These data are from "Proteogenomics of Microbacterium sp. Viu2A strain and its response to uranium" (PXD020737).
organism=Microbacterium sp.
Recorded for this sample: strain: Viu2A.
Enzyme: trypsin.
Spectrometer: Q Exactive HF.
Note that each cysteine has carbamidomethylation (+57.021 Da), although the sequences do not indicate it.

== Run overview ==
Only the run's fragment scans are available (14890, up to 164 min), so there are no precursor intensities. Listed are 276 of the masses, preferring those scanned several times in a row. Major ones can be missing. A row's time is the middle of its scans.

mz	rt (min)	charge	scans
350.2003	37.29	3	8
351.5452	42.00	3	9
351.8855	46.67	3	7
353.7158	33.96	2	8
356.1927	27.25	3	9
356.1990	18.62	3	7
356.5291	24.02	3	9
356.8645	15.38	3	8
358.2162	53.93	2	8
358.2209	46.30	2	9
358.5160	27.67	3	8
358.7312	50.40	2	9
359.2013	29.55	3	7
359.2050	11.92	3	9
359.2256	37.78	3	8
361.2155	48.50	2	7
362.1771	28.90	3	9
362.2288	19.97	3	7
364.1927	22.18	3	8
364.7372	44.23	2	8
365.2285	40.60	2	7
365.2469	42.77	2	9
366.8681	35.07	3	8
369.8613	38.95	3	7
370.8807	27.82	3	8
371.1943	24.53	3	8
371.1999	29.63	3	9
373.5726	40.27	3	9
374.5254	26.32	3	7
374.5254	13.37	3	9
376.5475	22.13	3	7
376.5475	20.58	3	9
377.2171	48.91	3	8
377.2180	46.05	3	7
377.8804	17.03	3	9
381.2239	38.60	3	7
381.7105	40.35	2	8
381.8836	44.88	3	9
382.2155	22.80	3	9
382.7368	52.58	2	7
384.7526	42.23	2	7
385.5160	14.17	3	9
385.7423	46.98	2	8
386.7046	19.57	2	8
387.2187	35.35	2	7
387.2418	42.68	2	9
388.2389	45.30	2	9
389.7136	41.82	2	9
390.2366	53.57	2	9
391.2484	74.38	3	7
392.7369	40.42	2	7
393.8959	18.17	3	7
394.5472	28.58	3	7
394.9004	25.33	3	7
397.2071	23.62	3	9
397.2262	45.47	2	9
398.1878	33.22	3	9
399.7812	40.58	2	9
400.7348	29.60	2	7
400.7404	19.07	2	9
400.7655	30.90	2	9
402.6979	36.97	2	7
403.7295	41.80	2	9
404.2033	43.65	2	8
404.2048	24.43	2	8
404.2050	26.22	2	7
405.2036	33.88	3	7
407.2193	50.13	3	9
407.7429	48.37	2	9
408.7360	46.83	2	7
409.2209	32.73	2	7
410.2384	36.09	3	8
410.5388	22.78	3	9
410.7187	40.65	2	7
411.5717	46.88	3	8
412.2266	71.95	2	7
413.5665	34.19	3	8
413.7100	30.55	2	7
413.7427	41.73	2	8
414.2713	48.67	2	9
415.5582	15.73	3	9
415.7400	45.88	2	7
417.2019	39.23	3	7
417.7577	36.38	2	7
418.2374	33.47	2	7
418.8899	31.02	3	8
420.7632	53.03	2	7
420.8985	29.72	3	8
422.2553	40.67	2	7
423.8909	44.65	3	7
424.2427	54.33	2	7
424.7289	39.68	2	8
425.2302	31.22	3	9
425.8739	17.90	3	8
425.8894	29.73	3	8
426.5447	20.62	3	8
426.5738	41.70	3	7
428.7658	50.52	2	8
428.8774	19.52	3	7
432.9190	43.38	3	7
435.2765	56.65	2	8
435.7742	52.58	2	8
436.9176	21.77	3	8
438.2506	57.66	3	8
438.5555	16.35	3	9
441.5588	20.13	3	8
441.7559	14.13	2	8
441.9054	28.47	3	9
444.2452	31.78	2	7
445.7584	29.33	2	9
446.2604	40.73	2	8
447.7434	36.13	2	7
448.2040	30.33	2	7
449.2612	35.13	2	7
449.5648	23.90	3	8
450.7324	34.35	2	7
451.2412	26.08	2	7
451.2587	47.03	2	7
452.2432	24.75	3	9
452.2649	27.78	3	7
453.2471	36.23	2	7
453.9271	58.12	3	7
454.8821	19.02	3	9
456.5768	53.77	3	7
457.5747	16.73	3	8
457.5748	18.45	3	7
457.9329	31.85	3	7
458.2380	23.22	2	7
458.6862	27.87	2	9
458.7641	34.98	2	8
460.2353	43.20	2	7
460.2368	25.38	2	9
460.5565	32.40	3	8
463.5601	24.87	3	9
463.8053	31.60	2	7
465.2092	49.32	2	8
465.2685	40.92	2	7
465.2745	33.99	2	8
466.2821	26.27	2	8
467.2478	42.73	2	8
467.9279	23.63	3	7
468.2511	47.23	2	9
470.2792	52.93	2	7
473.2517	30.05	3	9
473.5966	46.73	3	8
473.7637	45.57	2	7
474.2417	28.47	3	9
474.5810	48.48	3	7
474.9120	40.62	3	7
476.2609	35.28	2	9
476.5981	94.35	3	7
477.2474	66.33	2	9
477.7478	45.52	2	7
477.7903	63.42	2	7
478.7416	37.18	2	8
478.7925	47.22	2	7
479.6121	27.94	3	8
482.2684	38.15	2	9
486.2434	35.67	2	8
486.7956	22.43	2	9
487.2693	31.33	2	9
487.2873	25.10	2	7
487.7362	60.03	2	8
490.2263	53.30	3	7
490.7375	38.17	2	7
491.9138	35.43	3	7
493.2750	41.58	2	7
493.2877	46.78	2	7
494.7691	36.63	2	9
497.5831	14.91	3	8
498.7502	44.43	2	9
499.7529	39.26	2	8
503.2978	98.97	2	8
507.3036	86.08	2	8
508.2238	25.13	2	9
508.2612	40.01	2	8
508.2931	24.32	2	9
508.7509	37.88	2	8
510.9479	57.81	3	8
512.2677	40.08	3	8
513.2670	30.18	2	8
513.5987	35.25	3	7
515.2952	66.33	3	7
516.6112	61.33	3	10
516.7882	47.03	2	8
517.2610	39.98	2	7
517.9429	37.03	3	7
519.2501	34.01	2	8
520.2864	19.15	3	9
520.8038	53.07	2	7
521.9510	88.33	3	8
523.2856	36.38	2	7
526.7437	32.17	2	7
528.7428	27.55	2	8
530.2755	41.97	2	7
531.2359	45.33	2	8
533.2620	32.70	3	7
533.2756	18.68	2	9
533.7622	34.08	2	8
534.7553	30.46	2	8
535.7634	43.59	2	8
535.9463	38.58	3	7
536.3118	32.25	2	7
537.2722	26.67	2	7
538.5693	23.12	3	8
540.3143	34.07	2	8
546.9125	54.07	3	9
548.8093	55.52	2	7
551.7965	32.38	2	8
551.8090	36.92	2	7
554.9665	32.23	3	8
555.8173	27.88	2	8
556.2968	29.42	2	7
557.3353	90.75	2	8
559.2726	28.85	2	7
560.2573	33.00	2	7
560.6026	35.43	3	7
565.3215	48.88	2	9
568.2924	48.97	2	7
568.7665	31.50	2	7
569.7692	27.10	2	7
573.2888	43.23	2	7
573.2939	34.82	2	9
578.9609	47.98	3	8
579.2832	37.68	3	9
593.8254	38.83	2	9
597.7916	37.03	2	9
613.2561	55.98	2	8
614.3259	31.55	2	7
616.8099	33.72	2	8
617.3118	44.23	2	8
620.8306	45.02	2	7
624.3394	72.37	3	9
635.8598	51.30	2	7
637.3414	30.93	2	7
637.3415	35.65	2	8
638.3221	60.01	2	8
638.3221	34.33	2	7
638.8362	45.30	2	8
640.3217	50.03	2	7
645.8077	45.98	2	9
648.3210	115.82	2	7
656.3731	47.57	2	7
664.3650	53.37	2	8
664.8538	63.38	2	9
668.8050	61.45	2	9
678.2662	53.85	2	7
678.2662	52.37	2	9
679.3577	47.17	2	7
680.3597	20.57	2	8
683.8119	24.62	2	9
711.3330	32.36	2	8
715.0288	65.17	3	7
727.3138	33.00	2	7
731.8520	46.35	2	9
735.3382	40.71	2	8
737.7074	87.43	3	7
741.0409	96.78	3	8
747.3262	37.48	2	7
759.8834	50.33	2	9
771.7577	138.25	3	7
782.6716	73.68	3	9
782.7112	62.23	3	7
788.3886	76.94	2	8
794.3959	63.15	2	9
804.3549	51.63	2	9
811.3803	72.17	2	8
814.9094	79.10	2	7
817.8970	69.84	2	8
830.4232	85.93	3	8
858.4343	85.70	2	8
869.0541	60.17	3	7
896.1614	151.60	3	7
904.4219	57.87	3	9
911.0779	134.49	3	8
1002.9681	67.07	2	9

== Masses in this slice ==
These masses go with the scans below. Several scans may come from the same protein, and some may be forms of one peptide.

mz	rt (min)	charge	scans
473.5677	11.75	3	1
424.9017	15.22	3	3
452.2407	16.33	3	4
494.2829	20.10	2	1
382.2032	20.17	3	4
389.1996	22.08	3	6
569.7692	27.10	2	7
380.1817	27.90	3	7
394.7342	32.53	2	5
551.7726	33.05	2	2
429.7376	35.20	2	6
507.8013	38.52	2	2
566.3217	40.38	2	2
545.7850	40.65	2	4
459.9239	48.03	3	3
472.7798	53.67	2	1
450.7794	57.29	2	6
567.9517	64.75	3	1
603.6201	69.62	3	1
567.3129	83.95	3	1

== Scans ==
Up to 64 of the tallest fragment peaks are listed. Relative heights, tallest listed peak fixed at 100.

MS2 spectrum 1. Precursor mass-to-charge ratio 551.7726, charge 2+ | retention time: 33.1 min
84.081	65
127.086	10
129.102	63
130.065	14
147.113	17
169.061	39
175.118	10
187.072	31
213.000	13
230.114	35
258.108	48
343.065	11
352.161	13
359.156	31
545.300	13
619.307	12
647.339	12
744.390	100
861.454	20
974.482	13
Proposed peptides:
#1 [+42.0106]-SGATPGAGDVTK (prob. 90%)
Source protein: ABC transporter permease (PWF71_05520, A0AAJ5VD76, Microbacterium maritypicum)
Peaks accounted for:
y1 147.11
y7 647.34
y8 744.39
b2 187.07
b3 258.11
b4 359.16
y1-H2O 129.10
b2-H2O 169.06
a3 230.11
K-NH3 immonium 84.08

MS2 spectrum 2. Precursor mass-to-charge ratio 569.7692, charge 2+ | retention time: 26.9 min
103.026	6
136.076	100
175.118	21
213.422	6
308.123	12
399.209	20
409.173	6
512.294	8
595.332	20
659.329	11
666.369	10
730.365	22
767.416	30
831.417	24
Proposed peptides:
#1 SGYTAM[+15.9949]LSHR (prob. 85%)
#2 SGYTSMLSHR (prob. 10%)
More than one peptide fits the precursor and some of the fragments.
Source protein: Phosphopyruvate hydratase (eno, A0ACD4B373, Microbacterium maritypicum)
Fragments explained for the first candidate:
y1 175.12
y3 399.21
y4 512.29
y5 659.33
y6 730.37
y7 831.42
b3 308.12
b4 409.17
y5-CH4SO 595.33
y6-CH4SO 666.37
y7-CH4SO 767.42
Y immonium 136.08

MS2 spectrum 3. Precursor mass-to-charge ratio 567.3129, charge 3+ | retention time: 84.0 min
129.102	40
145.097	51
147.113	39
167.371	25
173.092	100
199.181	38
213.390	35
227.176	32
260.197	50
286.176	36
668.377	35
Proposed peptides:
#1 TAILLGEDGADRLDLK (prob. 90%)
Source protein: TIGR00730 family Rossman fold protein (PWF71_09855, A0AAJ5V9K5, Microbacterium maritypicum)
Peaks accounted for:
y1 147.11
y2 260.20
b2 173.09
b3 286.18
y1-H2O 129.10
a2 145.10
internal IL-CO 199.18
internal IL 227.18

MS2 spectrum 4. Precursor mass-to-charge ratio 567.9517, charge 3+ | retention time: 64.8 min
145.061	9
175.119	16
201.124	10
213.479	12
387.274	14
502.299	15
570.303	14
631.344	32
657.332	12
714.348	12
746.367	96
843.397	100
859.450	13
Proposed peptides:
#1 GDRGLASGEIDEDIVR (prob. 99%)
Source protein: DEAD/DEAH box helicase (F6W70_06750, A0A4Y4B7R8, Microbacterium maritypicum)
Peaks accounted for:
y1 175.12
y3 387.27
y4 502.30
y5 631.34
y6 746.37
y7 859.45
b6 570.30
b7 657.33
b8 714.35
b9 843.40
a2 145.06

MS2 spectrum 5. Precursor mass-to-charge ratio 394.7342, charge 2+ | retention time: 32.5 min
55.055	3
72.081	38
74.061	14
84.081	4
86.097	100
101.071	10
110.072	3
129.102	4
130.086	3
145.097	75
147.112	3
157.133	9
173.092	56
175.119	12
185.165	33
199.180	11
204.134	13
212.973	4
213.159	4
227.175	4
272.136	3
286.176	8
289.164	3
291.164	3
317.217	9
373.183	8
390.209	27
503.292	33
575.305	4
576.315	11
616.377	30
Proposed peptides:
#1 TALLTNR (prob. 99%)
Source protein: Aspartate ammonia-lyase (aspA, A0A4Y4B858, Microbacterium maritypicum)
Peaks accounted for:
y1 175.12
y2 289.16
y3 390.21
y4 503.29
y5 616.38
b2 173.09
b3 286.18
y2-NH3 272.14
y3-NH3 373.18
a1 74.06
a2 145.10
internal LL-CO 199.18
internal LL 227.18
L/I immonium 86.10

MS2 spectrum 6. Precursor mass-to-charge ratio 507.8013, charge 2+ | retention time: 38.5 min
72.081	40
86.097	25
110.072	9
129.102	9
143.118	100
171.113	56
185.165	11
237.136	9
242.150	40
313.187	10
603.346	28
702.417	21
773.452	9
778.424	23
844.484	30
Proposed peptides:
#1 AVAAVSNAALK (prob. 90%)
Source protein: 5'-3' exonuclease (F6W70_10170, A0AAD3X5B6, Microbacterium maritypicum)
Peaks accounted for:
y6 603.35
y7 702.42
y8 773.45
y9 844.48
b2 171.11
b3 242.15
b4 313.19
y1-H2O 129.10
a2 143.12
V immonium 72.08
L/I immonium 86.10

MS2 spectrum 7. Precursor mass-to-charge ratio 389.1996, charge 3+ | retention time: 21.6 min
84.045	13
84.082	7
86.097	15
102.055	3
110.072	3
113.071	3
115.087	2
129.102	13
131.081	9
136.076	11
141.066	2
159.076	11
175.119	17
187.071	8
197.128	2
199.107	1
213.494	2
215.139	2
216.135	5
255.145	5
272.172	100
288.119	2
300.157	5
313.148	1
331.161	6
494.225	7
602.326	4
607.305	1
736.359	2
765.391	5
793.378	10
Proposed peptides:
#1 TGEIYSKDPR (prob. 99%)
Source protein: Type I glutamate--ammonia ligase (glnA, A0ACD4BAB0, Microbacterium maritypicum)
Peaks accounted for:
y1 175.12
y2 272.17
y5 602.33
y6 765.39
b2 159.08
b3 288.12
y2-NH3 255.15
b2-H2O 141.07
a2 131.08
internal GE 187.07
internal SK 216.14
internal GEI 300.16
internal SKD-H2O 313.15
internal SKD 331.16
internal YSKD 494.23
E-H2O immonium 84.05
K-NH3 immonium 84.08
L/I immonium 86.10
E immonium 102.06
Y immonium 136.08

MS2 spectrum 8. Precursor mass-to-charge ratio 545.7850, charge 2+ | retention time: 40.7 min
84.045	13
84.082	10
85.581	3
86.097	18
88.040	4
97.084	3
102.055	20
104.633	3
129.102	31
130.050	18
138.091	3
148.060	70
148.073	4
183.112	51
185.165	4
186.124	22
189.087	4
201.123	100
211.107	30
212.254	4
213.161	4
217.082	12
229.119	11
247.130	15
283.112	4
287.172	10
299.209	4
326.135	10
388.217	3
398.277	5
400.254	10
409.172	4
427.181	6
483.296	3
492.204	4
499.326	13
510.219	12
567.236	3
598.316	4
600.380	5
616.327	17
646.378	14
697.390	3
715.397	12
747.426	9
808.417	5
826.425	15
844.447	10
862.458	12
Proposed peptides:
#1 EVDTTGKLVE (prob. 99%)
Source protein: FAD-binding protein (NMQ05_03100, A0ACD4B7N3, Microbacterium maritypicum)
Peaks accounted for:
y1 148.06
y2 247.13
y6 646.38
y7 747.43
y8 862.46
b2 229.12
b8 844.45
y1-H2O 130.05
b2-H2O 211.11
b3-H2O 326.14
b4-H2O 427.18
b8-H2O 826.43
a1 102.06
a2 201.12
internal LV-CO 185.17
internal GK 186.12
internal DT-CO 189.09
internal LV 213.16
internal DT 217.08
internal TGK 287.17
internal GKL 299.21
internal TTGK 388.22
internal GKLV 398.28
internal TGKL 400.25
E-H2O immonium 84.05
K-NH3 immonium 84.08
L/I immonium 86.10
D immonium 88.04

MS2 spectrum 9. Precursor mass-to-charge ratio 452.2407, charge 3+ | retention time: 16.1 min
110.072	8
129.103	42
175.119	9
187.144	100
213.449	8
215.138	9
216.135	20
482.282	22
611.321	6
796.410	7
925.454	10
Proposed peptides:
#1 TLSKENAEHVAR (prob. 99%)
Source protein: Primosomal protein (PWF71_06030, A0AAJ5VDH8, Microbacterium maritypicum)
Peaks accounted for:
y1 175.12
y4 482.28
y5 611.32
y7 796.41
y8 925.45
b2 215.14
a2 187.14
internal SK 216.14
H immonium 110.07

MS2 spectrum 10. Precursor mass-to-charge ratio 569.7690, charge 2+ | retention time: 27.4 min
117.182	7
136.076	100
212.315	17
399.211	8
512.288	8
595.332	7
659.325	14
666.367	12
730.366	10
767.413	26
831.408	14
The same precursor as scan 2. Shared peaks include that scan's y3, y4, y5, y6 and y7.
Proposed peptides:
#1 SGYTAM[+15.9949]LSHR (prob. 90%)
#2 SGYTSMLSHR (prob. 10%)
More than one peptide fits the precursor and some of the fragments.
Source protein: Phosphopyruvate hydratase (eno, A0ACD4B373, Microbacterium maritypicum)
Fragments explained for the first candidate:
y3 399.21
y4 512.29
y5 659.33
y6 730.37
y7 831.41
y5-CH4SO 595.33
y6-CH4SO 666.37
y7-CH4SO 767.41
Y immonium 136.08

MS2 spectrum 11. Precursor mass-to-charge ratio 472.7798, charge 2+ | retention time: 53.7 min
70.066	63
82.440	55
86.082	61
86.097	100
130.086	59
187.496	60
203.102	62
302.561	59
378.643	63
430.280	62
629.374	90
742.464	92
Proposed peptides:
#1 TTLAQAIAR (prob. 90%)
Source protein: AAA family ATPase (DC432_11675, A0A2T7WE01, Microbacterium testaceum)
Peaks accounted for:
y4 430.28
y6 629.37
y7 742.46
b2 203.10
L/I immonium 86.10

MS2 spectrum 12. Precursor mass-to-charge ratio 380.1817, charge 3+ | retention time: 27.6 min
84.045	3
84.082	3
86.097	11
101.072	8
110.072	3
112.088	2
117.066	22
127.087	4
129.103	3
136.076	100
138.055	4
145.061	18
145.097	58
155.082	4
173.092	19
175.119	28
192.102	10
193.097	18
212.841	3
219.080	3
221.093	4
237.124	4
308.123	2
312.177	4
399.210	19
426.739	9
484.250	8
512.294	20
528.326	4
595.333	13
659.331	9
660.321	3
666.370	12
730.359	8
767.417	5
Same neutral mass as scan 10, in a different charge state and at about the same time. The peaks in common include scan 10's y3, y4, y5 and y6.
Proposed peptides:
#1 SGYTAM[+15.9949]LSHR (prob. 95%)
#2 SGYTSMLSHR (prob. 5%)
More than one peptide fits the precursor and some of the fragments.
Source protein: Phosphopyruvate hydratase (eno, A0ACD4B373, Microbacterium maritypicum)
Fragments explained for the first candidate:
y1 175.12
y2 312.18
y3 399.21
y4 512.29
y5 659.33
y6 730.36
b2 145.06
b3 308.12
y5-CH4SO 595.33
y6-CH4SO 666.37
y7-CH4SO 767.42
a2 117.07
internal TA-CO 145.10
internal TA-H2O 155.08
internal TA 173.09
internal GY-CO 193.10
internal AM[+15.9949] 219.08
internal GY 221.09
L/I immonium 86.10
H immonium 110.07
R-NH3 immonium 112.09
Y immonium 136.08

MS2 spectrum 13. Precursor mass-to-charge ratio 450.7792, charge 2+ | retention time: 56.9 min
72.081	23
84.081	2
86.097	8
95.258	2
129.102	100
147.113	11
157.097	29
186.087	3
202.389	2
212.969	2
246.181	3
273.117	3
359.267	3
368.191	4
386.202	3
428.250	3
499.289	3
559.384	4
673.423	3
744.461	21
Proposed peptides:
#1 GVANSLLVK (prob. 99%)
Source protein: Phosphopyruvate hydratase (eno, A0ACD4B373, Microbacterium maritypicum)
Peaks accounted for:
y1 147.11
y2 246.18
y3 359.27
y5 559.38
y6 673.42
y7 744.46
b2 157.10
a2 129.10
internal AN 186.09
internal ANS 273.12
internal ANSL 386.20
internal NSLL 428.25
V immonium 72.08
K-NH3 immonium 84.08
L/I immonium 86.10

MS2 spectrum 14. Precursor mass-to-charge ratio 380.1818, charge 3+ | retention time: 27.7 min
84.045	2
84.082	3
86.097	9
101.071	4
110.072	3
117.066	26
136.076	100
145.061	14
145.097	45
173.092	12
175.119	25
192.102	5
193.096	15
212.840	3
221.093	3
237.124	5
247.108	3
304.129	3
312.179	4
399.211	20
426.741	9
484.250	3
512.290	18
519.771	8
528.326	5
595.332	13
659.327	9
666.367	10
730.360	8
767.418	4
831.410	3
The same neutral mass as scan 10, at another charge and at about the same time. Recurring here: scan 10's y3, y4, y5, y6 and y7.
Proposed peptides:
#1 SGYTAM[+15.9949]LSHR (prob. 90%)
#2 SGYTSMLSHR (prob. 5%)
More than one peptide fits the precursor and some of the fragments.
Source protein: Phosphopyruvate hydratase (eno, A0ACD4B373, Microbacterium maritypicum)
Fragments explained for the first candidate:
y1 175.12
y2 312.18
y3 399.21
y4 512.29
y5 659.33
y6 730.36
y7 831.41
b2 145.06
y5-CH4SO 595.33
y6-CH4SO 666.37
y7-CH4SO 767.42
a2 117.07
internal TA-CO 145.10
internal TA 173.09
internal GY-CO 193.10
internal GY 221.09
L/I immonium 86.10
H immonium 110.07
Y immonium 136.08

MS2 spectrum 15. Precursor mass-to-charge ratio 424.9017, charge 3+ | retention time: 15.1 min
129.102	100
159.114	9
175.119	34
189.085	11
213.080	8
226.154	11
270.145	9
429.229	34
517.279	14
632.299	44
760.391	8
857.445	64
Proposed peptides:
#1 KTSVPKDNIDR (prob. 99%)
Source protein: Probable transcriptional regulatory protein F6W70_08635 (F6W70_08635, A0A4Y4BB00, Microbacterium maritypicum)
Peaks accounted for:
y1 175.12
y4 517.28
y5 632.30
y6 760.39
y7 857.45
y7++ 429.23
internal TS 189.09
internal PK 226.15

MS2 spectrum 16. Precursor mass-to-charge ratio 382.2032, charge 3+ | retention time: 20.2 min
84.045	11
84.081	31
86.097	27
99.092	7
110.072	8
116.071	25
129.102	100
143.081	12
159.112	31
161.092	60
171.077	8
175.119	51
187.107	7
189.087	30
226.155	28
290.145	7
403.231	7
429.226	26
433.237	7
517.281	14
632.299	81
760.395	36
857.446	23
Against scan 15, the neutral mass is about 128.10 Da lighter. Shared peaks include that scan's y1, y5, y6, y7 and y7++.
Proposed peptides:
#1 TSVPKDNIDR (prob. 99%)
Source protein: Probable transcriptional regulatory protein F6W70_08635 (F6W70_08635, A0A4Y4BB00, Microbacterium maritypicum)
Peaks accounted for:
y1 175.12
y2 290.15
y3 403.23
y5 632.30
y6 760.40
y7 857.45
y7++ 429.23
b2 189.09
b2-H2O 171.08
a2 161.09
internal SV-CO 159.11
internal SV 187.11
internal PK 226.16
K-NH3 immonium 84.08
L/I immonium 86.10

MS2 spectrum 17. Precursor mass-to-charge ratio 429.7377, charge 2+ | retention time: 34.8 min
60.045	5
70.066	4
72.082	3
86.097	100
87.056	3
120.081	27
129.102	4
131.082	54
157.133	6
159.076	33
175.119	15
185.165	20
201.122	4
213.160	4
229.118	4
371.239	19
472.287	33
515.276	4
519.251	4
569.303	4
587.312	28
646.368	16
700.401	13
Proposed peptides:
#1 SALDTPVR (prob. 99%)
Source protein: Primosomal protein (PWF71_06030, A0AAJ5VDH8, Microbacterium maritypicum)
Peaks accounted for:
y1 175.12
y3 371.24
y4 472.29
y5 587.31
y6 700.40
b2 159.08
y5-H2O 569.30
a1 60.05
a2 131.08
internal LD-CO 201.12
internal LD 229.12
P immonium 70.07
V immonium 72.08
L/I immonium 86.10

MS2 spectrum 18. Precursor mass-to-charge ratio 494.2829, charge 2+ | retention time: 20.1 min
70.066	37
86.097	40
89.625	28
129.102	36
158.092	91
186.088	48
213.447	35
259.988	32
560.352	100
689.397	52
Proposed peptides:
#1 NALEGTKVR (prob. 90%)
Source protein: 50S ribosomal protein L9 (rplI, A0ACD4B6M7, Microbacterium maritypicum)
Peaks accounted for:
y5 560.35
y6 689.40
b2 186.09
a2 158.09
L/I immonium 86.10

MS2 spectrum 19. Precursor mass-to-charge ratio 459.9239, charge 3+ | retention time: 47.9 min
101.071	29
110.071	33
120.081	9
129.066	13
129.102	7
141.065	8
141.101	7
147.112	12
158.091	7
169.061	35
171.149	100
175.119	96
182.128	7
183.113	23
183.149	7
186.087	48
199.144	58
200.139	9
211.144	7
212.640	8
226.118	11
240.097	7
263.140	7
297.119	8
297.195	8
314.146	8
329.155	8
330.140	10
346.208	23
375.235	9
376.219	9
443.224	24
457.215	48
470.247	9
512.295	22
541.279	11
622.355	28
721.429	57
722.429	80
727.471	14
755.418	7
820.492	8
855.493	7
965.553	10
Proposed peptides:
#1 GQQVGSVPIHSLR (prob. 99%)
Source protein: 4-hydroxy-tetrahydrodipicolinate reductase (dapB, A0A4Y4BDY4, Microbacterium maritypicum)
Peaks accounted for:
y1 175.12
y3 375.24
y4 512.30
y6 722.43
y9 965.55
b2 186.09
b3 314.15
b2-NH3 169.06
b3-NH3 297.12
a2 158.09
Q immonium 101.07
H immonium 110.07
Probably mixed in: VVVYIAQK [z=2] - y1 147.11, b2 199.14, y3 346.21, y5 622.36, y6 721.43, y7 820.49

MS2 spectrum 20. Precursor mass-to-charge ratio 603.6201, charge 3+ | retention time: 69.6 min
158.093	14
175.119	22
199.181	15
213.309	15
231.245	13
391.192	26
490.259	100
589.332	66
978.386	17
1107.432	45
Proposed peptides:
#1 AGGFHYTEDELVVSER (prob. 90%)
Source protein: PF03932 family protein CutC (cutC, A0AAJ5VAC6, Microbacterium maritypicum)
Peaks accounted for:
y1 175.12
y3 391.19
y4 490.26
y5 589.33
b9 978.39
b10 1107.43
a3 158.09

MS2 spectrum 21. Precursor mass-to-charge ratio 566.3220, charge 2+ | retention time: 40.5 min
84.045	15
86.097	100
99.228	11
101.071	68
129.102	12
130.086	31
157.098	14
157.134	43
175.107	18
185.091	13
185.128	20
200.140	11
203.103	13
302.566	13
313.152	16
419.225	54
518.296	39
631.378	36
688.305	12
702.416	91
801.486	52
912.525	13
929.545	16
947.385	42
Proposed peptides:
#1 TTQVALVGGTGK (prob. 99%)
Source protein: 4-hydroxy-tetrahydrodipicolinate reductase (dapB, A0A4Y4BDY4, Microbacterium maritypicum)
Peaks accounted for:
y5 419.23
y6 518.30
y7 631.38
y8 702.42
y9 801.49
y10 929.55
b2 203.10
y1-H2O 129.10
y1-NH3 130.09
y10-NH3 912.53
b2-H2O 185.09
b3-H2O 313.15
a2 175.11
internal VG 157.10
internal AL-CO 157.13
internal AL 185.13
Q-NH3 immonium 84.05
L/I immonium 86.10
Q immonium 101.07

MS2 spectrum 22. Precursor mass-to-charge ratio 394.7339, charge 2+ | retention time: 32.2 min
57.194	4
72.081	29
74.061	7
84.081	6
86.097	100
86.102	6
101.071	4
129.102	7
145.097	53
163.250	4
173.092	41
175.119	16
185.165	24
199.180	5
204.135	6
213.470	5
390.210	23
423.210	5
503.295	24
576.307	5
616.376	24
The same precursor as scan 5 and at about the same time. Recurring here: that scan's b2, y1, y3, y4 and y5.
Proposed peptides:
#1 TALLTNR (prob. 95%)
Source protein: Aspartate ammonia-lyase (aspA, A0A4Y4B858, Microbacterium maritypicum)
Peaks accounted for:
y1 175.12
y3 390.21
y4 503.30
y5 616.38
b2 173.09
a1 74.06
a2 145.10
L/I immonium 86.10

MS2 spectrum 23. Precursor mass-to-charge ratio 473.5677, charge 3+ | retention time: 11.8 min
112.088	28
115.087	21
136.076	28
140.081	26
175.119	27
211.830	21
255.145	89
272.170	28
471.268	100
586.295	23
Proposed peptides:
#1 EGRGYNRDGAAPR (prob. 90%)
Source protein: Primosomal protein (PWF71_06030, A0AAJ5VDH8, Microbacterium maritypicum)
Peaks accounted for:
y1 175.12
y2 272.17
y5 471.27
y6 586.30
y2-NH3 255.15
R-NH3 immonium 112.09
Y immonium 136.08

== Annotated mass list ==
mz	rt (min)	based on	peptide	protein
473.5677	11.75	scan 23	EGRGYNRDGAAPR	Primosomal protein (A0AAJ5VDH8)
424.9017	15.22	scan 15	KTSVPKDNIDR	Probable transcriptional regulatory protein F6W70_08635 (A0A4Y4BB00)
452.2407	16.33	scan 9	TLSKENAEHVAR	Primosomal protein (A0AAJ5VDH8)
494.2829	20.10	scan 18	NALEGTKVR	rplI
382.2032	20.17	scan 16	TSVPKDNIDR	Probable transcriptional regulatory protein F6W70_08635 (A0A4Y4BB00)
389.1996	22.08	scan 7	TGEIYSKDPR	glnA
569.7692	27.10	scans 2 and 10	SGYTAM[+15.9949]LSHR	eno
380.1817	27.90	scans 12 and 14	SGYTAM[+15.9949]LSHR	eno
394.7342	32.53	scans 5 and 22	TALLTNR	aspA
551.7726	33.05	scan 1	[+42.0106]-SGATPGAGDVTK	ABC transporter permease (A0AAJ5VD76)
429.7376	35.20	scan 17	SALDTPVR	Primosomal protein (A0AAJ5VDH8)
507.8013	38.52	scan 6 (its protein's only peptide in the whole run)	AVAAVSNAALK	5'-3' exonuclease (A0AAD3X5B6) (rests on one peptide)
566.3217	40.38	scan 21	TTQVALVGGTGK	dapB
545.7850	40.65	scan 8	EVDTTGKLVE	FAD-binding protein (A0ACD4B7N3)
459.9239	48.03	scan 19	GQQVGSVPIHSLR	dapB
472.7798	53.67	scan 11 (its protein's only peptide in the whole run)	TTLAQAIAR	AAA family ATPase (A0A2T7WE01) (rests on one peptide)
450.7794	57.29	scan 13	GVANSLLVK	eno
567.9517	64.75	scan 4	GDRGLASGEIDEDIVR	DEAD/DEAH box helicase (A0A4Y4B7R8)
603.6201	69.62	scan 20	AGGFHYTEDELVVSER	cutC
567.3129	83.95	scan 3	TAILLGEDGADRLDLK	TIGR00730 family Rossman fold protein (A0AAJ5V9K5)

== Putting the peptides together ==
- Scans 2, 10, 12, 13 and 14: 2 peptides of Phosphopyruvate hydratase (eno, A0ACD4B373, Microbacterium maritypicum). These scans cover residues 327-335 and 355-364 of its 426 residues.
- Scans 9, 17 and 23: 3 peptides of Primosomal protein (PWF71_06030, A0AAJ5VDH8, Microbacterium maritypicum). These scans cover residues 252-264, 360-371 and 464-471 of its 631 residues.
- Scans 15 and 16: 2 peptides of Probable transcriptional regulatory protein F6W70_08635 (F6W70_08635, A0A4Y4BB00, Microbacterium maritypicum). These scans cover residues 58-68 of its 253 residues.
- Scans 19 and 21: 2 peptides of 4-hydroxy-tetrahydrodipicolinate reductase (dapB, A0A4Y4BDY4, Microbacterium maritypicum). These scans cover residues 2-13 and 171-183 of its 246 residues.